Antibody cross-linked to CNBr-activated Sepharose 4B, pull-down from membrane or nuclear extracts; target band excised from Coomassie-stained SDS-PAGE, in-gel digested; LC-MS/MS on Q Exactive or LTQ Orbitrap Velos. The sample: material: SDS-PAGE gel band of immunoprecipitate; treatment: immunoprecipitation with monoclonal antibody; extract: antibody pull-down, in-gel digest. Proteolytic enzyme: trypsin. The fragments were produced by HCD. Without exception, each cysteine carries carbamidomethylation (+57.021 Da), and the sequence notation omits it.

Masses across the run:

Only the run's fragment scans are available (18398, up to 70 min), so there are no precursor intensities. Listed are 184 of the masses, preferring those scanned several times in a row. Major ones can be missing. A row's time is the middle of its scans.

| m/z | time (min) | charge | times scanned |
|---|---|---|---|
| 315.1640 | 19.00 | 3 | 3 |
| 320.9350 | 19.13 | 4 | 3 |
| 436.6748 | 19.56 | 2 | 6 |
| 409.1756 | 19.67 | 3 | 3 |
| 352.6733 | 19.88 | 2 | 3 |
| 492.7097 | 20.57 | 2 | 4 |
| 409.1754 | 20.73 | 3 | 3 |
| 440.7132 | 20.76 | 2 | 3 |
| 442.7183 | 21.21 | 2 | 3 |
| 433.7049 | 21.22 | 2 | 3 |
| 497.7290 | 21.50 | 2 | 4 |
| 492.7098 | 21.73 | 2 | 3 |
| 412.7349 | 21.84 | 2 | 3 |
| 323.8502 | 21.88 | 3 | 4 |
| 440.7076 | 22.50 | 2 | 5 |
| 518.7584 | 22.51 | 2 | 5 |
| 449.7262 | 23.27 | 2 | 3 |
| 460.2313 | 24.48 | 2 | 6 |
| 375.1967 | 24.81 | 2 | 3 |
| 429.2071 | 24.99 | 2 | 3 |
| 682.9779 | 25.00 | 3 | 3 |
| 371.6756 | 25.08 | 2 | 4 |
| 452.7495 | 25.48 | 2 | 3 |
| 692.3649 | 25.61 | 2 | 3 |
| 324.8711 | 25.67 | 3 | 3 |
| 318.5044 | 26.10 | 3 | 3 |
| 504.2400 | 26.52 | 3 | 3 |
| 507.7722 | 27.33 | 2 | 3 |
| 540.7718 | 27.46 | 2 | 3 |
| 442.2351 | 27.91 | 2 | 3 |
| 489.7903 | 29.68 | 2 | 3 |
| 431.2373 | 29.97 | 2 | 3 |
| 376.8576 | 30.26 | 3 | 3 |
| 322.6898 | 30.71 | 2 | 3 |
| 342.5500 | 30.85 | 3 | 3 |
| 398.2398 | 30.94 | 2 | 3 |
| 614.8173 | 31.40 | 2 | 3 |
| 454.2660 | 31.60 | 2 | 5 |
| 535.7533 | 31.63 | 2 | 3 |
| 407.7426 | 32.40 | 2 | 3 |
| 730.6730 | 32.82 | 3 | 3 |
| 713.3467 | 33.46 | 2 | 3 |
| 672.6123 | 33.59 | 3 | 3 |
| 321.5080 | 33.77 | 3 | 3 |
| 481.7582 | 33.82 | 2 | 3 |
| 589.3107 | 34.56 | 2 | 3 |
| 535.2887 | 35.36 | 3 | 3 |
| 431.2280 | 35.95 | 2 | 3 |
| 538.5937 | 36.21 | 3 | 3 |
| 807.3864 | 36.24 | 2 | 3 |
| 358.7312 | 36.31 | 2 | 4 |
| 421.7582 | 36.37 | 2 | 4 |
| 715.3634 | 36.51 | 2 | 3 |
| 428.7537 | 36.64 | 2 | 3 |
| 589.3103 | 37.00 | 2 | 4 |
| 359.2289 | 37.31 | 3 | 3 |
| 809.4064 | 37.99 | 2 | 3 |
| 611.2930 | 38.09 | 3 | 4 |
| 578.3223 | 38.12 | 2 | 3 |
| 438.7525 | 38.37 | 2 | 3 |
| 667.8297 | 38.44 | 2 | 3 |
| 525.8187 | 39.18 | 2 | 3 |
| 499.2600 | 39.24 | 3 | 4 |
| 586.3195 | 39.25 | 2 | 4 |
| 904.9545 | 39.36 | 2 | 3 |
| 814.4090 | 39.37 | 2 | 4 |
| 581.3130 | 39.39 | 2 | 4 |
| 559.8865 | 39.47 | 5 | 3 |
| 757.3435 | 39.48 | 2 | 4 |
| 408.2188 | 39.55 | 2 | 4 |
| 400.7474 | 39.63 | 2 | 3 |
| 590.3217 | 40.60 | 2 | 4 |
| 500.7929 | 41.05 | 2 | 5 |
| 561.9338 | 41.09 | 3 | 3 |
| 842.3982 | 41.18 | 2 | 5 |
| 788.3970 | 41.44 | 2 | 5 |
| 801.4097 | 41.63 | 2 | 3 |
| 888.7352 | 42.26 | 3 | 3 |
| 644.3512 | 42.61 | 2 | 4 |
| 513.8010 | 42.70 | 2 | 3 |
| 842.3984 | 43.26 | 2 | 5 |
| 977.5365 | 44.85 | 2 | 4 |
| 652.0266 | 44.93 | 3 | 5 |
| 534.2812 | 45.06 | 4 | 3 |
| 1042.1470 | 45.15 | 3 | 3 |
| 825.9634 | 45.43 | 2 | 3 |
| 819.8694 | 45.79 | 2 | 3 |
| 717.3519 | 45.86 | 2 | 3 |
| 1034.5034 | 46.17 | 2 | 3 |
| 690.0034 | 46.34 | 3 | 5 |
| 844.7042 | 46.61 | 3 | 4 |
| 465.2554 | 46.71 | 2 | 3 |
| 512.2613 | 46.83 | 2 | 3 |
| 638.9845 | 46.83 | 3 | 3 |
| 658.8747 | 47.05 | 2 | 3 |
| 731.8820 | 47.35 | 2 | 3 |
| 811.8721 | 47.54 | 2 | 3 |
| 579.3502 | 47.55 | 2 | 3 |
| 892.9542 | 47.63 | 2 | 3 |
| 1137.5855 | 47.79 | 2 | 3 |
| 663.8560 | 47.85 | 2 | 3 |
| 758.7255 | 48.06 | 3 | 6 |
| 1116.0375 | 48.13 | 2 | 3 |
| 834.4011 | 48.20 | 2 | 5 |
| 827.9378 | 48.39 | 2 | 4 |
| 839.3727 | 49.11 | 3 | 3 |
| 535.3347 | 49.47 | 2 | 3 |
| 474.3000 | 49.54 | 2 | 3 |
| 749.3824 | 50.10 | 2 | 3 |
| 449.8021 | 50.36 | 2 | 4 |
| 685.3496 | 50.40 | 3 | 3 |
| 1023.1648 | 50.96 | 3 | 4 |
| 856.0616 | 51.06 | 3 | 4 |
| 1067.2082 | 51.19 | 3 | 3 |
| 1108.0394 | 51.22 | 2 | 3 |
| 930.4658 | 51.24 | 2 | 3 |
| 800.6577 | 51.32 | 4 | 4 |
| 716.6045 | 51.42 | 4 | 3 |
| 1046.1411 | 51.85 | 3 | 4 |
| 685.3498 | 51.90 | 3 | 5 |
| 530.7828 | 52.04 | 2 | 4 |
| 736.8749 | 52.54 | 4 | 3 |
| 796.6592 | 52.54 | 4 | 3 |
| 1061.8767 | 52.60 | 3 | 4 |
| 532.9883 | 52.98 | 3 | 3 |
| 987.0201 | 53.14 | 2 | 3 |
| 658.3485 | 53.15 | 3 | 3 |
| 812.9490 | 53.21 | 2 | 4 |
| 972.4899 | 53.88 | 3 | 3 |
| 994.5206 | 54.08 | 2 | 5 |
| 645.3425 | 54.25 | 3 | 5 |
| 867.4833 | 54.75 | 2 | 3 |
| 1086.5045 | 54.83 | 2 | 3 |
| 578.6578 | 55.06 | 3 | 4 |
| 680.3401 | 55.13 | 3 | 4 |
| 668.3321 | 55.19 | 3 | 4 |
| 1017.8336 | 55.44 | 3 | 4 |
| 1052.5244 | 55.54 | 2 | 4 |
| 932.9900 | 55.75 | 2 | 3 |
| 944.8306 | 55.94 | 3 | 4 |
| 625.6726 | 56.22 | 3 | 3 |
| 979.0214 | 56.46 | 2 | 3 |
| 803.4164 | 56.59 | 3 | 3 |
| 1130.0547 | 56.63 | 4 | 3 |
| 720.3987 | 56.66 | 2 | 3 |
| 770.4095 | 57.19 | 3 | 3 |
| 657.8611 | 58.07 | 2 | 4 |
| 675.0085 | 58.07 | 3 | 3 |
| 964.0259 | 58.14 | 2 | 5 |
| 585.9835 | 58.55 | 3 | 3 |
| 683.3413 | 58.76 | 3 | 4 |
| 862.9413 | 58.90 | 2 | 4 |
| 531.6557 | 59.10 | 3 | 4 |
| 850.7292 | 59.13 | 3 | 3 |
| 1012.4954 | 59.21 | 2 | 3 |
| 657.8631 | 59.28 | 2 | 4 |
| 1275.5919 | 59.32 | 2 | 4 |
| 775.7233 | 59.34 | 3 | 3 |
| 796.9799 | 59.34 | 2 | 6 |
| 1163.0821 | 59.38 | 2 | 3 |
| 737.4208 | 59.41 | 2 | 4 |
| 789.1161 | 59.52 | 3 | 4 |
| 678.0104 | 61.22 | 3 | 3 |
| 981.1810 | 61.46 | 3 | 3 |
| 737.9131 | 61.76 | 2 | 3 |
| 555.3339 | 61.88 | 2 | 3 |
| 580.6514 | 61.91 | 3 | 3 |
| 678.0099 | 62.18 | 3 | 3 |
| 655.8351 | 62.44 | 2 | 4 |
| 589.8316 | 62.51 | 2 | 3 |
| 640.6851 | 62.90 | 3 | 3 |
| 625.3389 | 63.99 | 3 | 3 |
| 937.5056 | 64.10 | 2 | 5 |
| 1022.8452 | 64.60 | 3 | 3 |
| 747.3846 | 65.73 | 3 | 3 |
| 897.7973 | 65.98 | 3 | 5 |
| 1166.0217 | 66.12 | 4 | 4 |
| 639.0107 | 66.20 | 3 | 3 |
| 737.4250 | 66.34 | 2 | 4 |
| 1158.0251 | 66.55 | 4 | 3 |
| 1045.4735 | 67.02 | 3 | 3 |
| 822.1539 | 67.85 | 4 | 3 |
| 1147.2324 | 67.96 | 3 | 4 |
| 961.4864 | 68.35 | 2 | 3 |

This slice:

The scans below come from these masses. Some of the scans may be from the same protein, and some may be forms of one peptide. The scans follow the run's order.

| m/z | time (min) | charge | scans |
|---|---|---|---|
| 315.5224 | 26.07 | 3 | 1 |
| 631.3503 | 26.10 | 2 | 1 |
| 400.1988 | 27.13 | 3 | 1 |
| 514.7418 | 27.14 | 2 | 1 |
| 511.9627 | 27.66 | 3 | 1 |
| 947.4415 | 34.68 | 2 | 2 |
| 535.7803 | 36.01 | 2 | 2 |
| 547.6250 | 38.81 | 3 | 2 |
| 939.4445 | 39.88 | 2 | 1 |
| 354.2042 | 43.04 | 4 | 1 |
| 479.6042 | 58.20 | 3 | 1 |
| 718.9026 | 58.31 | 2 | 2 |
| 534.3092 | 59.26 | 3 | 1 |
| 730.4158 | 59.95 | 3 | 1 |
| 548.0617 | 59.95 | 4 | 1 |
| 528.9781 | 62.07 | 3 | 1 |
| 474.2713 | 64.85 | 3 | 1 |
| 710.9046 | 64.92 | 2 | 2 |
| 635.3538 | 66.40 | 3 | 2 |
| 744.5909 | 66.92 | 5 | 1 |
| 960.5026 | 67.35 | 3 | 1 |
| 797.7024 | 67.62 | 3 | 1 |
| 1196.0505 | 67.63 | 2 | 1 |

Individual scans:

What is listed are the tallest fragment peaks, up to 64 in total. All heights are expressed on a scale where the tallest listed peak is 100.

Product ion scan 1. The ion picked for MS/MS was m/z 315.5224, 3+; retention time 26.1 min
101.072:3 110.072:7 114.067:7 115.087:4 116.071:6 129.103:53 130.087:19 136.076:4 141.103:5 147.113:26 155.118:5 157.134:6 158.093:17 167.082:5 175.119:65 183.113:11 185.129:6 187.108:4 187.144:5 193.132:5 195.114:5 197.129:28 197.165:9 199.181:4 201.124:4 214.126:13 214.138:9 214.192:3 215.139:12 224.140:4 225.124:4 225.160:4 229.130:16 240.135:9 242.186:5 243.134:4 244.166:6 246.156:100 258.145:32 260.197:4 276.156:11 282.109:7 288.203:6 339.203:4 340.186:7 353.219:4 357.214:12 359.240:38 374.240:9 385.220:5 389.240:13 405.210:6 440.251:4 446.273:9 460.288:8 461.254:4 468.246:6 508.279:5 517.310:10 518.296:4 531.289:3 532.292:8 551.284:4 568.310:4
What each peak is: 175.119 -> y1 +R, 246.156 -> y2 +A, 359.240 -> y3 +I, 460.288 -> y4 +T, 242.186 -> b2 +KL, 357.214 -> b3 +D, 158.093 -> y1-NH3, 229.130 -> y2-NH3, 225.160 -> b2-NH3, 339.203 -> b3-H2O, 340.186 -> b3-NH3, 468.246 -> b4-NH3, 568.310 -> b5-H2O, 214.192 -> a2, 101.072 -> imm Q
ID: KLDQTIAR (confident, 99%)

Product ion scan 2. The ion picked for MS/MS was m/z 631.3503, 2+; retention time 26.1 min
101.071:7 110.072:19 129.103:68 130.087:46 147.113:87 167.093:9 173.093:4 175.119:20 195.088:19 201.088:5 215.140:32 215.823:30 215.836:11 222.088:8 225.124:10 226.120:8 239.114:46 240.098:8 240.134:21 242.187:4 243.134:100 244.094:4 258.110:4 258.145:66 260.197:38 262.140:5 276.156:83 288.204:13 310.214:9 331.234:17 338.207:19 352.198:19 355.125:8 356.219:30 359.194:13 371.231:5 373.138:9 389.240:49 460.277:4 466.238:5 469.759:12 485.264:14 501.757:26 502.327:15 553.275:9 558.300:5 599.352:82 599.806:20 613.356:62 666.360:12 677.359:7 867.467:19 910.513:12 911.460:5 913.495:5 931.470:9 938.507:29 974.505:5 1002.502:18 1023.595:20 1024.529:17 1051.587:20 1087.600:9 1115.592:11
What each peak is: 147.113 -> y1 +K, 260.197 -> y2 +I, 331.234 -> y3 +A, 460.277 -> y4 +E, 931.470 -> b7, 466.238 -> b7^2, 1002.502 -> b8 +A, 501.757 -> b8^2, 1115.592 -> b9 +I, 558.300 -> b9^2, 129.103 -> y1-H2O, 130.087 -> y1-NH3, 242.187 -> y2-H2O, 913.495 -> y8-CH4SO, 867.467 -> b7-CH4SO, 938.507 -> b8-CH4SO, 1051.587 -> b9-CH4SO, 974.505 -> a8, 1087.600 -> a9, 599.352 -> precursor-CH4SO^2, 101.071 -> imm Q
ID: KRM(+15.99)EIQEAIK (fairly confident, 90%)

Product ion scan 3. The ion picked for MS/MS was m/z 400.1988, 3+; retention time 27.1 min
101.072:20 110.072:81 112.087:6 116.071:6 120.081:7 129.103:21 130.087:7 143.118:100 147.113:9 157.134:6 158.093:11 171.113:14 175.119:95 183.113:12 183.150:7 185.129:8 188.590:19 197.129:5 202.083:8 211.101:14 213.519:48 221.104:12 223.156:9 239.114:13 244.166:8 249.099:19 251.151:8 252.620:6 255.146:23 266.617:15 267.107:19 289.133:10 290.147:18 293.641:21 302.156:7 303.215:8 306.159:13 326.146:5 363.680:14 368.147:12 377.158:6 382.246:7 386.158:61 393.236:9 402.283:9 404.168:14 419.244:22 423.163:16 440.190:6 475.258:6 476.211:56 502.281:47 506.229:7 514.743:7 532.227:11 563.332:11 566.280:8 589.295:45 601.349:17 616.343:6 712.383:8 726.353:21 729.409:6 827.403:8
What each peak is: 175.119 -> y1 +R, 290.147 -> y2 +D, 476.211 -> y4 +GE, 589.295 -> y5 +I, 726.353 -> y6 +H, 363.680 -> y6^2, 827.403 -> y7 +T, 514.743 -> y9^2 +NS, 171.113 -> b2 +GL, 158.093 -> y1-NH3, 506.229 -> y9-NH3^2, 143.118 -> a2, 202.083 -> internal-NS, 221.104 -> internal-TH-H2O, 223.156 -> internal-HI-CO, 239.114 -> internal-TH, 251.151 -> internal-HI, 326.146 -> internal-STH, 440.190 -> internal-NSTH, 110.072 -> imm H, 112.087 -> imm R-NH3
ID: GLNSTHIGEDR (confident, 99%)

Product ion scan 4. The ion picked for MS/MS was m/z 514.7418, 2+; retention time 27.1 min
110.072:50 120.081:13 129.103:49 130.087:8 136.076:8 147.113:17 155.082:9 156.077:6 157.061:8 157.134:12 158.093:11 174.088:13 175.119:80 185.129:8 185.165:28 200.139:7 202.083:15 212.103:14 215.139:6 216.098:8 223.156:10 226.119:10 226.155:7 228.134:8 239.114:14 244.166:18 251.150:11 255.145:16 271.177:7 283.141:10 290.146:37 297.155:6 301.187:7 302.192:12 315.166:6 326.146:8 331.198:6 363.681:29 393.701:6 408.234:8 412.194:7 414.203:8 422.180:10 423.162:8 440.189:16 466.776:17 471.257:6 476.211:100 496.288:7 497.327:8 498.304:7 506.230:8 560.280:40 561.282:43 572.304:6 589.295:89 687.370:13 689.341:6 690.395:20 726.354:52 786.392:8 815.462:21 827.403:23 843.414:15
Against scan 3, the neutral mass is about 170.11 Da lighter. The peaks in common include scan 3's y1, y2, y4, y5, y6, y6^2 and y7.
What each peak is: 175.119 -> y1 +R, 290.146 -> y2 +D, 476.211 -> y4 +GE, 589.295 -> y5 +I, 726.354 -> y6 +H, 363.681 -> y6^2, 827.403 -> y7 +T, 414.203 -> y7^2, 202.083 -> b2 +NS, 440.189 -> b4 +TH, 158.093 -> y1-NH3, 422.180 -> b4-H2O, 423.162 -> b4-NH3, 174.088 -> a2, 412.194 -> a4, 506.230 -> precursor-NH3^2, 223.156 -> internal-HI-CO, 239.114 -> internal-TH, 251.150 -> internal-HI, 326.146 -> internal-STH, 110.072 -> imm H
ID: NSTHIGEDR (confident, 99%)

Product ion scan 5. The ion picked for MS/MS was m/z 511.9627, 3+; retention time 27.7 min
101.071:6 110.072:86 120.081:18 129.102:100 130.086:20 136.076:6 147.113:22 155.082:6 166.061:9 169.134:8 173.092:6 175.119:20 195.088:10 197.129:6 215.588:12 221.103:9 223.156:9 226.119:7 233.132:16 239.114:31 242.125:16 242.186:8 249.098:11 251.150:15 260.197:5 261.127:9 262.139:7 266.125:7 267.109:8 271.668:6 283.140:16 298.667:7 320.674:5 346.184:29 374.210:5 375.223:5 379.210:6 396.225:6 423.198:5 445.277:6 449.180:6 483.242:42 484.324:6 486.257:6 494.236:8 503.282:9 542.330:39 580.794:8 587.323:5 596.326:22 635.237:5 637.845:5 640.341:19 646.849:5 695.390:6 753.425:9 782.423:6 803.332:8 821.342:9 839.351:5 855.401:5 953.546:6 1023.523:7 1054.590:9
What each peak is: 147.113 -> y1 +K, 262.139 -> y2 +D, 375.223 -> y3 +L, 503.282 -> y4 +Q, 640.341 -> y5 +H, 320.674 -> y5^2, 753.425 -> y6 +I, 953.546 -> y8 +TV, 1054.590 -> y9 +T, 596.326 -> y10^2 +H, 646.849 -> y11^2 +T, 242.186 -> b2 +LK, 129.102 -> y1-H2O, 130.086 -> y1-NH3, 486.257 -> y4-NH3, 587.323 -> y10-H2O^2, 637.845 -> y11-H2O^2, 379.210 -> internal-IHQ, 494.236 -> internal-HQLD, 101.071 -> imm Q, 110.072 -> imm H
ID: LKTHTTVIHQLDK (confident, 99%)
Probably co-isolated: M(+15.99)LLHSEQHPGQLK, 3+, precursor 511.93. Ions: 260.197 -> y2, 261.127 -> b2, 374.210 -> b3, 445.277 -> y4, 542.330 -> y5, 855.401 -> b7, 1023.523 -> y9

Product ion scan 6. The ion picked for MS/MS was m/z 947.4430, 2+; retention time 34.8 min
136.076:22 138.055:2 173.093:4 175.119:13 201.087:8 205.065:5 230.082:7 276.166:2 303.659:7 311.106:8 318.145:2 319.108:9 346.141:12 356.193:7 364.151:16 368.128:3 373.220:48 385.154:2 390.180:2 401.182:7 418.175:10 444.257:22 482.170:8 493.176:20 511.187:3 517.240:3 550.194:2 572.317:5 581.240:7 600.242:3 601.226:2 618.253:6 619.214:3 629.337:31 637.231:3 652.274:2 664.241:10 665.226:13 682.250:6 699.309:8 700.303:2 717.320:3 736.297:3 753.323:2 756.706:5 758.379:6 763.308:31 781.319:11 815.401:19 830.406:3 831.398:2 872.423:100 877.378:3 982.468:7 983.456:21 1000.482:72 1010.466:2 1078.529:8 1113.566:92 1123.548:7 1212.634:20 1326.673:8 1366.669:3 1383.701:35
What each peak is: 175.119 -> y1 +R, 276.166 -> y2 +T, 373.220 -> y3 +P, 444.257 -> y4 +A, 572.317 -> y5 +Q, 629.337 -> y6 +G, 758.379 -> y7 +E, 815.401 -> y8 +G, 872.423 -> y9 +G, 1000.482 -> y10 +Q, 1113.566 -> y11 +L, 1212.634 -> y12 +V, 1326.673 -> y13 +N, 1383.701 -> y14 +G, 201.087 -> b2 +EA, 364.151 -> b3 +Y, 511.187 -> b4 +M(+15.99), 682.250 -> b6 +GN, 781.319 -> b7 +V, 356.193 -> y3-NH3, 982.468 -> y10-H2O, 983.456 -> y10-NH3, 1366.669 -> y14-NH3, 346.141 -> b3-H2O, 493.176 -> b4-H2O, 550.194 -> b5-H2O, 618.253 -> b6-CH4SO, 664.241 -> b6-H2O, 665.226 -> b6-NH3, 717.320 -> b7-CH4SO, 763.308 -> b7-H2O, 830.406 -> b8-CH4SO, 877.378 -> b8-NH3, 173.093 -> a2, 753.323 -> a7, 205.065 -> internal-M(+15.99)G, 311.106 -> internal-YM(+15.99), 319.108 -> internal-M(+15.99)GN, 368.128 -> internal-YM(+15.99)G, 418.175 -> internal-M(+15.99)GNV, 482.170 -> internal-YM(+15.99)GN, 136.076 -> imm Y
ID: EAYM(+15.99)GNVLQGGEGQAPTR (confident, 99%)

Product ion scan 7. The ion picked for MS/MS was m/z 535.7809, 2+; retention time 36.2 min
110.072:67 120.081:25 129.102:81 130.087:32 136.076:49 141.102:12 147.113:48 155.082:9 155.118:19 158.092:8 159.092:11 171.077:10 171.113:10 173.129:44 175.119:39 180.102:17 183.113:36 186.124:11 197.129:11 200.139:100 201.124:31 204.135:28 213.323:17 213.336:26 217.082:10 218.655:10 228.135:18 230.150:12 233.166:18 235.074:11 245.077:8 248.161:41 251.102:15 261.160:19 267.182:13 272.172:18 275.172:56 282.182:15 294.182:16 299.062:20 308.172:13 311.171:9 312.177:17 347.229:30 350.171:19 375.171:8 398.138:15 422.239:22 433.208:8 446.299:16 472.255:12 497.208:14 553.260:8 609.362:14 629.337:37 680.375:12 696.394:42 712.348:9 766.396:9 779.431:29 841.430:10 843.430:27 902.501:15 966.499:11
What each peak is: 147.113 -> y1 +K, 248.161 -> y2 +T, 347.229 -> y3 +V, 446.299 -> y4 +V, 609.362 -> y5 +Y, 696.394 -> y6 +S, 843.430 -> y7 +M(+15.99), 228.135 -> b2 +NL, 375.171 -> b3 +M(+15.99), 129.102 -> y1-H2O, 130.087 -> y1-NH3, 230.150 -> y2-H2O, 779.431 -> y7-CH4SO, 311.171 -> b3-CH4SO, 200.139 -> a2, 350.171 -> internal-SYV, 398.138 -> internal-M(+15.99)SY, 497.208 -> internal-M(+15.99)SYV, 136.076 -> imm Y
ID: NLM(+15.99)SYVVTK (confident, 99%)

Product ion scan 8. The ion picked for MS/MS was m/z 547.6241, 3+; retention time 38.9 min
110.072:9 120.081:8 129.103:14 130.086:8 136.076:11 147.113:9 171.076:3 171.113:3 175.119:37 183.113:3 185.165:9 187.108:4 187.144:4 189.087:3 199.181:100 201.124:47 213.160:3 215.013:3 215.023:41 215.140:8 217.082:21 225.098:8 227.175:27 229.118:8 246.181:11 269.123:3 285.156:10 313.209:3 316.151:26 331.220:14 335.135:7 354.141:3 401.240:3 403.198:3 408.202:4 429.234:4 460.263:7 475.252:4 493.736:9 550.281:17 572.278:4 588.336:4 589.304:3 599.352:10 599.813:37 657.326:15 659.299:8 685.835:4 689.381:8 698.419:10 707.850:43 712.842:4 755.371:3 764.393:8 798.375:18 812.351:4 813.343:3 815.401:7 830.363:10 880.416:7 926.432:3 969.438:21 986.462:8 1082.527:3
What each peak is: 175.119 -> y1 +R, 331.220 -> y2 +R, 460.263 -> y3 +E, 589.304 -> y4 +E, 815.401 -> y6 +PE, 408.202 -> y6^2, 986.462 -> y8 +GN, 493.736 -> y8^2, 550.281 -> y9^2 +I, 599.813 -> y10^2 +V, 657.326 -> y11^2 +D, 707.850 -> y12^2 +T, 764.393 -> y13^2 +I, 227.175 -> b2 +II, 313.209 -> y2-H2O, 572.278 -> y4-NH3, 798.375 -> y6-NH3, 969.438 -> y8-NH3, 1082.527 -> y9-NH3, 199.181 -> a2, 171.113 -> internal-IG, 185.165 -> internal-VI-CO, 187.144 -> internal-IT-CO, 189.087 -> internal-TD-CO, 213.160 -> internal-VI, 215.140 -> internal-IT, 217.082 -> internal-TD, 269.123 -> internal-GNP, 285.156 -> internal-IGN, 316.151 -> internal-TDV, 429.234 -> internal-ITDV
ID: IITDVIGNPEEERR (confident, 99%)

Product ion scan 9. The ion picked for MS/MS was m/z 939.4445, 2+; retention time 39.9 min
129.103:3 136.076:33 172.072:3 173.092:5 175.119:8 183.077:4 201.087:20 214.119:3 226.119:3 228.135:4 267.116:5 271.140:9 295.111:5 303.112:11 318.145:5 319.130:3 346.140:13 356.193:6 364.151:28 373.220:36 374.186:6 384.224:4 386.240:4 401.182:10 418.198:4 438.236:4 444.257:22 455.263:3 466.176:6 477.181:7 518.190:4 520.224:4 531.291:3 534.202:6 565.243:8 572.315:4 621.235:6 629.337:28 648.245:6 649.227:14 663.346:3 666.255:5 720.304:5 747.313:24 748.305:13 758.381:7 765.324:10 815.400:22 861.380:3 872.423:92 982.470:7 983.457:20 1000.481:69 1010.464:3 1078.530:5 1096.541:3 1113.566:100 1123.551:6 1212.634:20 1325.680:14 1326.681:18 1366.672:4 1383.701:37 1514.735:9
Relative to scan 6, the neutral mass is about 16.00 Da lighter. Recurring here: scan 6's y7, y8, y9, y10, y11, y12, y13 and y14. Shifted by that mass: scan 6's b6 to 666.255, b7 to 765.324.
What each peak is: 175.119 -> y1 +R, 373.220 -> y3 +PT, 444.257 -> y4 +A, 572.315 -> y5 +Q, 629.337 -> y6 +G, 758.381 -> y7 +E, 815.400 -> y8 +G, 872.423 -> y9 +G, 1000.481 -> y10 +Q, 1113.566 -> y11 +L, 1212.634 -> y12 +V, 1326.681 -> y13 +N, 1383.701 -> y14 +G, 1514.735 -> y15 +M, 201.087 -> b2 +EA, 364.151 -> b3 +Y, 666.255 -> b6 +MGN, 765.324 -> b7 +V, 356.193 -> y3-NH3, 982.470 -> y10-H2O, 983.457 -> y10-NH3, 1096.541 -> y11-NH3, 1366.672 -> y14-NH3, 183.077 -> b2-H2O, 346.140 -> b3-H2O, 477.181 -> b4-H2O, 534.202 -> b5-H2O, 648.245 -> b6-H2O, 649.227 -> b6-NH3, 747.313 -> b7-H2O, 861.380 -> b8-NH3, 173.092 -> a2, 172.072 -> internal-GN, 214.119 -> internal-NV, 267.116 -> internal-YM-CO, 271.140 -> internal-GNV, 295.111 -> internal-YM, 303.112 -> internal-MGN, 384.224 -> internal-GNVL, 455.263 -> internal-NVLQ, 466.176 -> internal-YMGN, 136.076 -> imm Y
ID: EAYMGNVLQGGEGQAPTR (confident, 99%)

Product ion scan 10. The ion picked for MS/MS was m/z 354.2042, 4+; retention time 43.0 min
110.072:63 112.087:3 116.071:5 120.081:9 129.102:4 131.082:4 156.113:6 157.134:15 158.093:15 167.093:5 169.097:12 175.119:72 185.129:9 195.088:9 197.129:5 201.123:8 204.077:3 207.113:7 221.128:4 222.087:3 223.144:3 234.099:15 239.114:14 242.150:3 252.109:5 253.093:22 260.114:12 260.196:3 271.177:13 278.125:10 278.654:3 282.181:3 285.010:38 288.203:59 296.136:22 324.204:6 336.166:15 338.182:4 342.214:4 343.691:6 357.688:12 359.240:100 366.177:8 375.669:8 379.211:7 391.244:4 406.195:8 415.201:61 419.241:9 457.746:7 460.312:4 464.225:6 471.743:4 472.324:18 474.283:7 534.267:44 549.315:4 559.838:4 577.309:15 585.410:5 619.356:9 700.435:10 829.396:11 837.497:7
What each peak is: 175.119 -> y1 +R, 288.203 -> y2 +L, 359.240 -> y3 +A, 472.324 -> y4 +L, 585.410 -> y5 +I, 700.435 -> y6 +D, 837.497 -> y7 +H, 559.838 -> y10^2 +PAI, 296.136 -> b3 +GTH, 464.225 -> b5 +PA, 577.309 -> b6 +I, 357.688 -> b7^2 +H, 829.396 -> b8 +D, 415.201 -> b8^2, 471.743 -> b9^2 +I, 158.093 -> y1-NH3, 271.177 -> y2-NH3, 342.214 -> y3-NH3, 619.356 -> y11-H2O^2, 278.125 -> b3-H2O, 406.195 -> b8-H2O^2, 131.082 -> a2, 549.315 -> a6, 157.134 -> internal-AI-CO, 169.097 -> internal-PA, 185.129 -> internal-AI, 239.114 -> internal-TH, 253.093 -> internal-HD, 282.181 -> internal-PAI, 336.166 -> internal-THP, 366.177 -> internal-IHD, 419.241 -> internal-HPAI, 534.267 -> internal-PAIHD, 110.072 -> imm H, 112.087 -> imm R-NH3
ID: GTHPAIHDILALR (confident, 99%)

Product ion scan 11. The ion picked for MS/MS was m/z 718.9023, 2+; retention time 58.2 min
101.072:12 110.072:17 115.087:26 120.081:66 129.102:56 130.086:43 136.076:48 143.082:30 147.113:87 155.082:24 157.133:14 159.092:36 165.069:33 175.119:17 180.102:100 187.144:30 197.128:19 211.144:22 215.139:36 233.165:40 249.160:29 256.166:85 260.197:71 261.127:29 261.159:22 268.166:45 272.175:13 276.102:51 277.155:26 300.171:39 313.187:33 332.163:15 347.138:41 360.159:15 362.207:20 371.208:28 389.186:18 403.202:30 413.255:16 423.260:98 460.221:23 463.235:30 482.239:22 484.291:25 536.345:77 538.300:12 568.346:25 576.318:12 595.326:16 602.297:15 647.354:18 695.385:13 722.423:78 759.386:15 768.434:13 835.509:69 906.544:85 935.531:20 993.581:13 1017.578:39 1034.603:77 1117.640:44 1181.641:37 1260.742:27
What each peak is: 147.113 -> y1 +K, 260.197 -> y2 +I, 423.260 -> y3 +Y, 536.345 -> y4 +L, 722.423 -> y5 +W, 835.509 -> y6 +L, 906.544 -> y7 +A, 1034.603 -> y8 +Q, 1181.641 -> y9 +M(+15.99), 143.082 -> b2 +AA, 256.166 -> b3 +I, 403.202 -> b4 +M(+15.99), 602.297 -> b6 +QA, 129.102 -> y1-H2O, 130.086 -> y1-NH3, 1017.578 -> y8-NH3, 1117.640 -> y9-CH4SO, 538.300 -> b6-CH4SO, 115.087 -> a2, 249.160 -> internal-LY-CO, 261.127 -> internal-IM(+15.99), 272.175 -> internal-LW-CO, 276.102 -> internal-M(+15.99)Q, 277.155 -> internal-LY, 300.171 -> internal-LW, 313.187 -> internal-QAL, 332.163 -> internal-AIM(+15.99), 347.138 -> internal-M(+15.99)QA, 371.208 -> internal-ALW, 389.186 -> internal-IM(+15.99)Q, 413.255 -> internal-LWL, 460.221 -> internal-AIM(+15.99)Q, 463.235 -> internal-WLY, 484.291 -> internal-ALWL, 576.318 -> internal-LWLY, 101.072 -> imm Q, 136.076 -> imm Y, 159.092 -> imm W
ID: AAIM(+15.99)QALWLYIK (confident, 99%)

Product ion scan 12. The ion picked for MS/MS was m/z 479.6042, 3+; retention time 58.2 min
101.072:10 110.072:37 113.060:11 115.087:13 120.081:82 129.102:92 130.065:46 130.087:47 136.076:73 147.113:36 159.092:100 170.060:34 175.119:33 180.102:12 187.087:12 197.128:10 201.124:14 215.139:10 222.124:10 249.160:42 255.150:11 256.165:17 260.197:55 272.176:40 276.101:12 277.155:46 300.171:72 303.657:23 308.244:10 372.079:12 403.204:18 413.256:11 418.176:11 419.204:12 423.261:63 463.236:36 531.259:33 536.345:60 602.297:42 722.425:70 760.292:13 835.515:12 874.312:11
Same neutral mass as scan 11, in a different charge state and at about the same time. Recurring here: that scan's b4, b6, y1, y2, y3, y4, y5 and y6.
What each peak is: 147.113 -> y1 +K, 260.197 -> y2 +I, 423.261 -> y3 +Y, 536.345 -> y4 +L, 722.425 -> y5 +W, 835.515 -> y6 +L, 256.165 -> b3 +AAI, 403.204 -> b4 +M(+15.99), 531.259 -> b5 +Q, 602.297 -> b6 +A, 129.102 -> y1-H2O, 130.087 -> y1-NH3, 115.087 -> a2, 249.160 -> internal-LY-CO, 272.176 -> internal-LW-CO, 276.101 -> internal-M(+15.99)Q, 277.155 -> internal-LY, 300.171 -> internal-LW, 413.256 -> internal-LWL, 463.236 -> internal-WLY, 101.072 -> imm Q, 136.076 -> imm Y, 159.092 -> imm W
ID: AAIM(+15.99)QALWLYIK (fairly confident, 95%); else ASIMQALWLYIK (doubtful, 5%)
The evidence is split between these peptides.

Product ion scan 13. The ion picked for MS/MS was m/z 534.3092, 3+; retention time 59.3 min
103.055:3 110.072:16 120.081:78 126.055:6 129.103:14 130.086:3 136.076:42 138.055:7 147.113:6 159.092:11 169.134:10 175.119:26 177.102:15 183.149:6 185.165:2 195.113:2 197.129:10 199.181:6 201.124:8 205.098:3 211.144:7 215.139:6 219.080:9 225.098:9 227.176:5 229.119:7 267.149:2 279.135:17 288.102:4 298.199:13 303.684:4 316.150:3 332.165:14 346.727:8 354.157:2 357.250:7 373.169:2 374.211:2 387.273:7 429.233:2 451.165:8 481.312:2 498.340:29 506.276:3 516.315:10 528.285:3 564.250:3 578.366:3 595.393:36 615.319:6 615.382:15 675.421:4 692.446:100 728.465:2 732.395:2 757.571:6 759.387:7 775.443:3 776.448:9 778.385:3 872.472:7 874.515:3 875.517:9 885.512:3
What each peak is: 175.119 -> y1 +R, 498.340 -> y4 +PLL, 595.393 -> y5 +P, 298.199 -> y5^2, 692.446 -> y6 +P, 346.727 -> y6^2, 219.080 -> b2 +AM(+15.99), 332.165 -> b3 +L, 481.312 -> y4-NH3, 578.366 -> y5-NH3, 675.421 -> y6-NH3, 528.285 -> b5-H2O, 615.319 -> b6-H2O, 732.395 -> b7-CH4SO, 778.385 -> b7-H2O, 183.149 -> internal-LP-CO, 195.113 -> internal-PP, 197.129 -> internal-LT-H2O, 199.181 -> internal-LL-CO, 211.144 -> internal-LP, 215.139 -> internal-LT, 227.176 -> internal-LL, 374.211 -> internal-M(+15.99)LL, 136.076 -> imm Y
ID: AM(+15.99)LLTSYLPPPLLR (fairly confident, 90%)

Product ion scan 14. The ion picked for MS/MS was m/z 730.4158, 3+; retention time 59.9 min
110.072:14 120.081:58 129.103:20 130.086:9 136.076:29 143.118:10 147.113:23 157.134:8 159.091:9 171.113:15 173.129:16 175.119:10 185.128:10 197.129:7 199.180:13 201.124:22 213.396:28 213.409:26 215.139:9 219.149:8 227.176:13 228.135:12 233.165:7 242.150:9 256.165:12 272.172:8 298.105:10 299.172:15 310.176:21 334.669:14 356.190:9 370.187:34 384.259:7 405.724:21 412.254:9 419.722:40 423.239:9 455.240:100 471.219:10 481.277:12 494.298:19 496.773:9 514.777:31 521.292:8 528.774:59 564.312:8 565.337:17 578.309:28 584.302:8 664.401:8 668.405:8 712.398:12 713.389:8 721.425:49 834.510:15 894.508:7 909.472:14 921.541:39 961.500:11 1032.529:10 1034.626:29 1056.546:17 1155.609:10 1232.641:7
What each peak is: 147.113 -> y1 +K, 310.176 -> y2 +Y, 494.298 -> y4 +AL, 565.337 -> y5 +A, 664.401 -> y6 +V, 721.425 -> y7 +G, 834.510 -> y8 +L, 921.541 -> y9 +S, 1034.626 -> y10 +L, 521.292 -> b4, 334.669 -> b5^2 +M(+15.99), 370.187 -> b6^2 +A, 419.722 -> b7^2 +V, 909.472 -> b8 +A, 455.240 -> b8^2, 1056.546 -> b9 +F, 528.774 -> b9^2, 1155.609 -> b10 +V, 578.309 -> b10^2, 129.103 -> y1-H2O, 130.086 -> y1-NH3, 143.118 -> internal-AV-CO, 157.134 -> internal-AL-CO, 171.113 -> internal-AV, 173.129 -> internal-LS-CO, 185.128 -> internal-AL, 201.124 -> internal-LS, 228.135 -> internal-GVA, 242.150 -> internal-AVA, 256.165 -> internal-AAL, 299.172 -> internal-GVAA, 110.072 -> imm H, 120.081 -> imm F, 136.076 -> imm Y
ID: LRNHM(+15.99)AVAFVLSLGVAALYK (confident, 99%)

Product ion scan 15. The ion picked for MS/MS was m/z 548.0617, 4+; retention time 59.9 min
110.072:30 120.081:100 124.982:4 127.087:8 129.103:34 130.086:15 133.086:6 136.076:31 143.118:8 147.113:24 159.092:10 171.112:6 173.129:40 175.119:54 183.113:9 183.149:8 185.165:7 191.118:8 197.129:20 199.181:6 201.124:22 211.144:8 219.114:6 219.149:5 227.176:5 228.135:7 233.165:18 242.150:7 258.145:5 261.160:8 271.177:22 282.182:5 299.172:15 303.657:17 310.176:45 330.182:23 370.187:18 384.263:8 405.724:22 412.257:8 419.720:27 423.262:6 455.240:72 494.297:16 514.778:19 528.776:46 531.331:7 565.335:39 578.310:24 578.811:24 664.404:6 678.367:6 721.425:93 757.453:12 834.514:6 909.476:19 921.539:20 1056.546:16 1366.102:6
Same neutral mass as scan 14, in a different charge state and at about the same time. Recurring here: that scan's y1, y2, y4, y5, y6, y7, y8 and y9.
What each peak is: 147.113 -> y1 +K, 310.176 -> y2 +Y, 423.262 -> y3 +L, 494.297 -> y4 +A, 565.335 -> y5 +A, 664.404 -> y6 +V, 721.425 -> y7 +G, 834.514 -> y8 +L, 921.539 -> y9 +S, 370.187 -> b6^2, 419.720 -> b7^2 +V, 909.476 -> b8 +A, 455.240 -> b8^2, 1056.546 -> b9 +F, 528.776 -> b9^2, 578.310 -> b10^2 +V, 678.367 -> b12^2 +LS, 129.103 -> y1-H2O, 130.086 -> y1-NH3, 127.087 -> b2-NH3^2, 143.118 -> internal-AV-CO, 171.112 -> internal-AV, 173.129 -> internal-LS-CO, 183.113 -> internal-LS-H2O, 191.118 -> internal-AF-CO, 201.124 -> internal-LS, 219.114 -> internal-AF, 228.135 -> internal-GVA, 242.150 -> internal-AVA, 258.145 -> internal-SLG, 299.172 -> internal-GVAA, 110.072 -> imm H, 120.081 -> imm F, 136.076 -> imm Y, 578.811 -> b10^2 M+1
ID: LRNHM(+15.99)AVAFVLSLGVAALYK (confident, 99%)

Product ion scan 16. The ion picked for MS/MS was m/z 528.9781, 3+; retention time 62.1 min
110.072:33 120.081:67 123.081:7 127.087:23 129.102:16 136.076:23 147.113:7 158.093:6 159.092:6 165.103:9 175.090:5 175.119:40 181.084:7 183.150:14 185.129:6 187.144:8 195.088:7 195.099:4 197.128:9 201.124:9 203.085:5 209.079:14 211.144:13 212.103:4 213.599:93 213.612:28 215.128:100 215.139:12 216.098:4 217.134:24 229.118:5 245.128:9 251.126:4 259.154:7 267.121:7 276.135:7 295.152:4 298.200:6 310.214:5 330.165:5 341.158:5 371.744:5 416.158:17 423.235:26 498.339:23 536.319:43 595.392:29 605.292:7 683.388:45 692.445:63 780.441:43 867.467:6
Compared with scan 13, the neutral mass is about 15.99 Da lighter. The peaks in common include scan 13's y1, y4, y5, y5^2 and y6. Moved by the same mass: scan 13's b2 to 203.085.
What each peak is: 175.119 -> y1 +R, 498.339 -> y4 +PLL, 595.392 -> y5 +P, 298.200 -> y5^2, 692.445 -> y6 +P, 203.085 -> b2 +AM, 158.093 -> y1-NH3, 175.090 -> a2, 136.076 -> imm Y
ID: AMLLTSYLPPPLLR (fairly confident, 90%)

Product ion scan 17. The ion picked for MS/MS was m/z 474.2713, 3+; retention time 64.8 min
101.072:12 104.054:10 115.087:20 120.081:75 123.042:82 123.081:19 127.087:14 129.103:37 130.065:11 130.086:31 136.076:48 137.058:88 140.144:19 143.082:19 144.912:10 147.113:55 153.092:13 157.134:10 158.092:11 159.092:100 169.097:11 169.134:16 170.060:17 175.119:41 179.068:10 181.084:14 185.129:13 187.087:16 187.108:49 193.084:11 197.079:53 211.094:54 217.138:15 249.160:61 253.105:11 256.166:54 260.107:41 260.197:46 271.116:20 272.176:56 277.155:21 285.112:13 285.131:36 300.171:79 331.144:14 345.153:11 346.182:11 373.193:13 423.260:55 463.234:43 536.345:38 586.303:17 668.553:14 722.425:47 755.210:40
Relative to scan 11, the neutral mass is about 16.00 Da lighter. Shared peaks include scan 11's b2, b3, y1, y2, y3, y4 and y5. Moved by the same mass: scan 11's b6 to 586.303.
What each peak is: 147.113 -> y1 +K, 260.197 -> y2 +I, 423.260 -> y3 +Y, 536.345 -> y4 +L, 722.425 -> y5 +W, 143.082 -> b2 +AA, 256.166 -> b3 +I, 586.303 -> b6 +MQA, 129.103 -> y1-H2O, 130.086 -> y1-NH3, 115.087 -> a2, 331.144 -> internal-MQA, 373.193 -> internal-IMQ, 463.234 -> internal-WLY, 101.072 -> imm Q, 104.054 -> imm M, 136.076 -> imm Y, 159.092 -> imm W
ID: AAIMQALWLYIK (confident, 99%)

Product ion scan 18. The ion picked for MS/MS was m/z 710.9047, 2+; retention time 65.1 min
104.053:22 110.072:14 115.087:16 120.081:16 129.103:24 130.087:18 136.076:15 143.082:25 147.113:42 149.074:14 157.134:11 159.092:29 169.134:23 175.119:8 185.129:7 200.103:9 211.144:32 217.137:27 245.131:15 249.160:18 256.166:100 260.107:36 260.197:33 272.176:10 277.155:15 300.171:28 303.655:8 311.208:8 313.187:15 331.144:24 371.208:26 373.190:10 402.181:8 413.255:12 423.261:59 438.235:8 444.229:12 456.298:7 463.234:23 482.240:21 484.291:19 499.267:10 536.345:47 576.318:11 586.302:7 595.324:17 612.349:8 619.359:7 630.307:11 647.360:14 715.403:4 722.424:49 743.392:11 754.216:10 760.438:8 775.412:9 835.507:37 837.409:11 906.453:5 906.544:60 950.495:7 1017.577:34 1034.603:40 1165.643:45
The same neutral mass as scan 17, in a different charge state and at about the same time. Recurring here: scan 17's b2, b3, b6, y1, y2, y3, y4 and y5.
What each peak is: 147.113 -> y1 +K, 260.197 -> y2 +I, 423.261 -> y3 +Y, 536.345 -> y4 +L, 722.424 -> y5 +W, 835.507 -> y6 +L, 906.544 -> y7 +A, 1034.603 -> y8 +Q, 1165.643 -> y9 +M, 143.082 -> b2 +AA, 256.166 -> b3 +I, 586.302 -> b6 +MQA, 129.103 -> y1-H2O, 130.087 -> y1-NH3, 1017.577 -> y8-NH3, 115.087 -> a2, 157.134 -> internal-AI-CO, 185.129 -> internal-AI, 200.103 -> internal-QA, 217.137 -> internal-IM-CO, 245.131 -> internal-IM, 249.160 -> internal-LY-CO, 260.107 -> internal-MQ, 272.176 -> internal-LW-CO, 277.155 -> internal-LY, 300.171 -> internal-LW, 313.187 -> internal-QAL, 331.144 -> internal-MQA, 371.208 -> internal-ALW, 373.190 -> internal-IMQ, 413.255 -> internal-LWL, 444.229 -> internal-AIMQ, 463.234 -> internal-WLY, 484.291 -> internal-ALWL, 499.267 -> internal-QALW, 576.318 -> internal-LWLY, 104.053 -> imm M, 136.076 -> imm Y, 159.092 -> imm W
ID: AAIMQALWLYIK (confident, 99%)

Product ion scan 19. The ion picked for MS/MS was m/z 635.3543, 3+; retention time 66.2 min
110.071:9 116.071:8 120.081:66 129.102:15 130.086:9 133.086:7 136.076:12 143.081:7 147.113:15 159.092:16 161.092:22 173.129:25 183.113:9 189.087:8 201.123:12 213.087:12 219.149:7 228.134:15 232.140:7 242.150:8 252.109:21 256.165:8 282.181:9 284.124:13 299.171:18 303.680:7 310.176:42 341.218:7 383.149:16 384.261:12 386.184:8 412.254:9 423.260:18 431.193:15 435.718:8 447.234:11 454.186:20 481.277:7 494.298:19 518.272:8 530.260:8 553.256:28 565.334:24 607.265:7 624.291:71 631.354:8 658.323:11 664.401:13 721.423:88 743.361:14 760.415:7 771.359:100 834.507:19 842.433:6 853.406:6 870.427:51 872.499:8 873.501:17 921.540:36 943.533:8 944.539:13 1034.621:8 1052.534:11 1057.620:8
Relative to scan 15, this peptide measures about 285.18 Da lighter. Shared peaks include that scan's y2, y3, y4, y5, y6, y7, y8 and y9. Shifted by that mass, divided by the ion's charge: that scan's b8 to 624.291 (b6 here), b9 to 771.359 (b7 here), b9^2 to 386.184 (b7^2 here), b10^2 to 435.718 (b8^2 here).
What each peak is: 147.113 -> y1 +K, 310.176 -> y2 +Y, 423.260 -> y3 +L, 494.298 -> y4 +A, 565.334 -> y5 +A, 664.401 -> y6 +V, 721.423 -> y7 +G, 834.507 -> y8 +L, 921.540 -> y9 +S, 1034.621 -> y10 +L, 252.109 -> b2 +NH, 383.149 -> b3 +M, 454.186 -> b4 +A, 553.256 -> b5 +V, 624.291 -> b6 +A, 771.359 -> b7 +F, 386.184 -> b7^2, 870.427 -> b8 +V, 435.718 -> b8^2, 129.102 -> y1-H2O, 130.086 -> y1-NH3, 607.265 -> b6-NH3, 853.406 -> b8-NH3, 1052.534 -> b10-H2O, 743.361 -> a7, 842.433 -> a8, 143.081 -> internal-AA, 173.129 -> internal-LS-CO, 183.113 -> internal-LS-H2O, 201.123 -> internal-LS, 228.134 -> internal-GVA, 242.150 -> internal-AVA, 256.165 -> internal-AAL, 299.171 -> internal-GVAA, 341.218 -> internal-LGVA, 110.071 -> imm H, 120.081 -> imm F, 136.076 -> imm Y
ID: NHMAVAFVLSLGVAALYK (confident, 99%)
Probably co-isolated: TSPDAFVQLALQLAHYK, 3+, precursor 634.68. Ions: 189.087 -> b2, 447.234 -> y3, 518.272 -> y4, 631.354 -> y5, 872.499 -> y7, 943.533 -> y8

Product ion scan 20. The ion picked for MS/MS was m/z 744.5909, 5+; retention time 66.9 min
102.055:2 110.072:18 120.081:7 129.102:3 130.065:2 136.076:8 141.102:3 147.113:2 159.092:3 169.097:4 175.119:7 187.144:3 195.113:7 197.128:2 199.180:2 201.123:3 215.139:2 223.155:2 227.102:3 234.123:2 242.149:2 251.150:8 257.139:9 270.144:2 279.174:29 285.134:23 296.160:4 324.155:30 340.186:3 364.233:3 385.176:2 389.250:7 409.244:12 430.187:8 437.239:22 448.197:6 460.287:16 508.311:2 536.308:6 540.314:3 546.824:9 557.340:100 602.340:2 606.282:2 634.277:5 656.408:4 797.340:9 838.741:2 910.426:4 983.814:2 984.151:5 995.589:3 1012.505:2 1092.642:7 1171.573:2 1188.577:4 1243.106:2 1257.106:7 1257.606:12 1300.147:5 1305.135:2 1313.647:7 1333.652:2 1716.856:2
What each peak is: 175.119 -> y1 +R, 389.250 -> y3 +TL, 460.287 -> y4 +A, 557.340 -> y5 +P, 279.174 -> y5^2, 656.408 -> y6 +V, 995.589 -> y9 +PEI, 1092.642 -> y10 +P, 546.824 -> y10^2, 540.314 -> y14^3, 285.134 -> b2 +HF, 448.197 -> b3 +Y, 634.277 -> b4 +W, 797.340 -> b5 +Y, 910.426 -> b6 +L, 1188.577 -> b18^2, 1257.106 -> b19^2 +H, 1313.647 -> b20^2 +L, 983.814 -> b23^3 +PPE, 430.187 -> b3-H2O, 1305.135 -> b20-NH3^2, 257.139 -> a2, 606.282 -> a4, 141.102 -> internal-PA-CO, 169.097 -> internal-PA, 187.144 -> internal-LT-CO, 195.113 -> internal-PP, 197.128 -> internal-VP, 215.139 -> internal-LT, 223.155 -> internal-LH-CO, 227.102 -> internal-PE, 242.149 -> internal-IQ, 251.150 -> internal-LH, 270.144 -> internal-PAT, 324.155 -> internal-PPE, 340.186 -> internal-PEI, 364.233 -> internal-LHL, 437.239 -> internal-LPPE, 536.308 -> internal-PPEIV, 102.055 -> imm E, 110.072 -> imm H, 120.081 -> imm F, 136.076 -> imm Y, 159.092 -> imm W, 984.151 -> b23^3 M+1, 1257.606 -> b19^2 M+1
ID: HFYWYLTNEGIQYLRDYLHLPPEIVPATLR isolated at M+1 (confident, 99%)

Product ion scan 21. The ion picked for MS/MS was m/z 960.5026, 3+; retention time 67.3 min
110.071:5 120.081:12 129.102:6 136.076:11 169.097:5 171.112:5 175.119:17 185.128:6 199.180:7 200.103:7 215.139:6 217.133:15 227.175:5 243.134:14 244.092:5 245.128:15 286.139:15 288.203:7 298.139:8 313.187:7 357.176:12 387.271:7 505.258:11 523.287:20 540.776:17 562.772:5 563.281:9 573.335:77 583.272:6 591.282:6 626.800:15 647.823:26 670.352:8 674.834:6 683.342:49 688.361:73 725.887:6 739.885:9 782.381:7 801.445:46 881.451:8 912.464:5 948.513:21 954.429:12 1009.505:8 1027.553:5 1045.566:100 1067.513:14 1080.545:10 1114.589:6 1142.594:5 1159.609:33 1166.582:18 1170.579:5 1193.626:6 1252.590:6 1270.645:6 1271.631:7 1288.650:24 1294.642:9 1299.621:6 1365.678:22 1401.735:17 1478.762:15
What each peak is: 175.119 -> y1 +R, 1080.545 -> y10, 540.776 -> y10^2, 1193.626 -> y11 +L, 912.464 -> b7, 1009.505 -> b8 +P, 505.258 -> b8^2, 1252.590 -> b11 +GAD, 626.800 -> b11^2, 1365.678 -> b12 +L, 683.342 -> b12^2, 674.834 -> b12-NH3^2, 1270.645 -> b24-H2O^2, 110.071 -> imm H, 136.076 -> imm Y
ID: LNHVRYEPGADLHALLASSVAKNTM(+15.99)R (fairly confident, 90%); else LGDPAEYAHLVQAIIENPFLNGEVIR isolated at M+1 (doubtful, 5%)
The evidence is split between these peptides.

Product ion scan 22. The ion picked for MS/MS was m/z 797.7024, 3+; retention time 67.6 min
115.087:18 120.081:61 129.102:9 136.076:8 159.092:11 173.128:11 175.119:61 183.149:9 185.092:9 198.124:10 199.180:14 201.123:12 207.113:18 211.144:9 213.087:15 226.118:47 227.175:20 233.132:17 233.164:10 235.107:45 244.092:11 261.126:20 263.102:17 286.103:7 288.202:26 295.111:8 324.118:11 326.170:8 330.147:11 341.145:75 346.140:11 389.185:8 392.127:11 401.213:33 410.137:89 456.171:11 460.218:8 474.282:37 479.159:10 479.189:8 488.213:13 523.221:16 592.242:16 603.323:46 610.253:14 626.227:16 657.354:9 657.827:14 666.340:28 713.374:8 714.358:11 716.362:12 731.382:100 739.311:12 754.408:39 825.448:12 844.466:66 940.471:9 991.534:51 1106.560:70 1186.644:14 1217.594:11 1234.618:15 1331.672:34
What each peak is: 175.119 -> y1 +R, 288.202 -> y2 +L, 474.282 -> y3 +W, 603.323 -> y4 +E, 731.382 -> y5 +Q, 844.466 -> y6 +I, 991.534 -> y7 +F, 1106.560 -> y8 +D, 1234.618 -> y9 +Q, 1331.672 -> y10 +P, 666.340 -> y10^2, 263.102 -> b2 +DF, 410.137 -> b3 +M(+15.99), 523.221 -> b4 +L, 610.253 -> b5 +S, 713.374 -> y5-H2O, 714.358 -> y5-NH3, 1217.594 -> y9-NH3, 657.827 -> y10-NH3^2, 346.140 -> b3-CH4SO, 392.127 -> b3-H2O, 592.242 -> b5-H2O, 739.311 -> b6-H2O, 235.107 -> a2, 173.128 -> internal-LS-CO, 185.092 -> internal-DP-CO, 198.124 -> internal-PQ-CO, 201.123 -> internal-LS, 213.087 -> internal-DP, 226.118 -> internal-PQ, 233.132 -> internal-M(+15.99)L-CO, 244.092 -> internal-QD, 261.126 -> internal-M(+15.99)L, 295.111 -> internal-FM(+15.99), 341.145 -> internal-DPQ, 456.171 -> internal-DPQD, 488.213 -> internal-PQDF, 120.081 -> imm F, 159.092 -> imm W
ID: DFM(+15.99)LSFSTDPQDFIQEWLR (confident, 99%)

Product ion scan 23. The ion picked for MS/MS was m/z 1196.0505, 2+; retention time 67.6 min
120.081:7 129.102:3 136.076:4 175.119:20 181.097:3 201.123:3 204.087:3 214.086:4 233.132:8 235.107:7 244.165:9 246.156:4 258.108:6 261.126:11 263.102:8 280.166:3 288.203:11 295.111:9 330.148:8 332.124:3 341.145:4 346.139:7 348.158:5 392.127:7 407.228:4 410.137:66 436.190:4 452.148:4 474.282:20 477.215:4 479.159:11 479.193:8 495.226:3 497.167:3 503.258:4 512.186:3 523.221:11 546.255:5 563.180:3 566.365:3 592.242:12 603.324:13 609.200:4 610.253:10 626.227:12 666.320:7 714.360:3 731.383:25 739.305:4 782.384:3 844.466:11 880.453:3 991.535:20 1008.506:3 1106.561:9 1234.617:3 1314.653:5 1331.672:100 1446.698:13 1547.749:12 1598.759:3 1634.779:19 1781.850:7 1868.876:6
Same neutral mass as scan 22, in a different charge state and at about the same time. Shared peaks include that scan's y3, y4, y5, y6, y7, y8, y9 and y10.
What each peak is: 175.119 -> y1 +R, 288.203 -> y2 +L, 474.282 -> y3 +W, 603.324 -> y4 +E, 731.383 -> y5 +Q, 844.466 -> y6 +I, 991.535 -> y7 +F, 1106.561 -> y8 +D, 1234.617 -> y9 +Q, 1331.672 -> y10 +P, 1446.698 -> y11 +D, 1547.749 -> y12 +T, 1634.779 -> y13 +S, 1781.850 -> y14 +F, 1868.876 -> y15 +S, 263.102 -> b2 +DF, 410.137 -> b3 +M(+15.99), 523.221 -> b4 +L, 610.253 -> b5 +S, 714.360 -> y5-NH3, 1314.653 -> y10-NH3, 346.139 -> b3-CH4SO, 392.127 -> b3-H2O, 546.255 -> b5-CH4SO, 592.242 -> b5-H2O, 739.305 -> b6-H2O, 235.107 -> a2, 495.226 -> a4, 201.123 -> internal-LS, 233.132 -> internal-M(+15.99)L-CO, 258.108 -> internal-QE, 261.126 -> internal-M(+15.99)L, 295.111 -> internal-FM(+15.99), 330.148 -> internal-M(+15.99)LS-H2O, 341.145 -> internal-DPQ, 348.158 -> internal-M(+15.99)LS, 120.081 -> imm F
ID: DFM(+15.99)LSFSTDPQDFIQEWLR (confident, 99%)

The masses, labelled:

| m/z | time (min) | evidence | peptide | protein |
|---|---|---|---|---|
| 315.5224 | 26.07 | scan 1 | KLDQTIAR | SMARCD2 |
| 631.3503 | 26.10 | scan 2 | KRM(+15.99)EIQEAIK | SMARCD2 |
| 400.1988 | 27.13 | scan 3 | GLNSTHIGEDR | LETMD1 |
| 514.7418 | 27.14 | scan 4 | NSTHIGEDR | LETMD1 |
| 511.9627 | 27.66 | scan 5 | LKTHTTVIHQLDK | LETMD1 |
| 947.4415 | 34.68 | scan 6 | EAYM(+15.99)GNVLQGGEGQAPTR | ACAT1 |
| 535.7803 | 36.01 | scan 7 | NLM(+15.99)SYVVTK | LETMD1 |
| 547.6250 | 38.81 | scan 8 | IITDVIGNPEEERR | SMARCD2 |
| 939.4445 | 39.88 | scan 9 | EAYMGNVLQGGEGQAPTR | ACAT1 |
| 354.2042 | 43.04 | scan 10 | GTHPAIHDILALR | LETMD1 |
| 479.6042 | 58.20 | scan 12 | AAIM(+15.99)QALWLYIK | SMARCD2 |
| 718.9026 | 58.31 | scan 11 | AAIM(+15.99)QALWLYIK | SMARCD2 |
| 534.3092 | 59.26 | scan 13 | AM(+15.99)LLTSYLPPPLLR | LETMD1 |
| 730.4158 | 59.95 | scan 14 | LRNHM(+15.99)AVAFVLSLGVAALYK | COX6C |
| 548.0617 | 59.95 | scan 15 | LRNHM(+15.99)AVAFVLSLGVAALYK | COX6C |
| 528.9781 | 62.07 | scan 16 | AMLLTSYLPPPLLR | LETMD1 |
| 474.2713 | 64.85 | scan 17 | AAIMQALWLYIK | SMARCD2 |
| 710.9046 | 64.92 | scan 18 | AAIMQALWLYIK | SMARCD2 |
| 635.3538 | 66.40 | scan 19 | NHMAVAFVLSLGVAALYK | COX6C |
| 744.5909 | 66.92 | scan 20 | HFYWYLTNEGIQYLRDYLHLPPEIVPATLR isolated at M+1 | RPS10 |
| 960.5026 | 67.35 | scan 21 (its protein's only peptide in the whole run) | LNHVRYEPGADLHALLASSVAKNTM(+15.99)R | ATP-dependent DNA helicase (A0A3L6EP42) (rests on one peptide) |
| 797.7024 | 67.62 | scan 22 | DFM(+15.99)LSFSTDPQDFIQEWLR | SMARCD2 |
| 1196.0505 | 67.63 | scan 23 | DFM(+15.99)LSFSTDPQDFIQEWLR | SMARCD2 |

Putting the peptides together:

- Scans 1, 2, 8, 11, 12, 17, 18, 22 and 23: 5 peptides of SWI/SNF-related matrix-associated actin-dependent regulator of chromatin subfamily D member 2 (SMARCD2, Q92925, Homo sapiens). These scans cover residues 168-185, 329-340, 455-473 and 481-494 of its 531 residues.
- Scans 3, 4, 5, 7, 10, 13 and 16: 6 peptides of LETM1 domain-containing protein 1 (LETMD1, Q6P1Q0, Homo sapiens). These scans cover residues 55-63, 224-236, 260-273, 276-288 and 311-321 of its 360 residues.
- Scans 14, 15 and 19: 2 peptides of Cytochrome c oxidase subunit 6C (COX6C, P09669, Homo sapiens). These scans cover residues 19-38 of its 75 residues.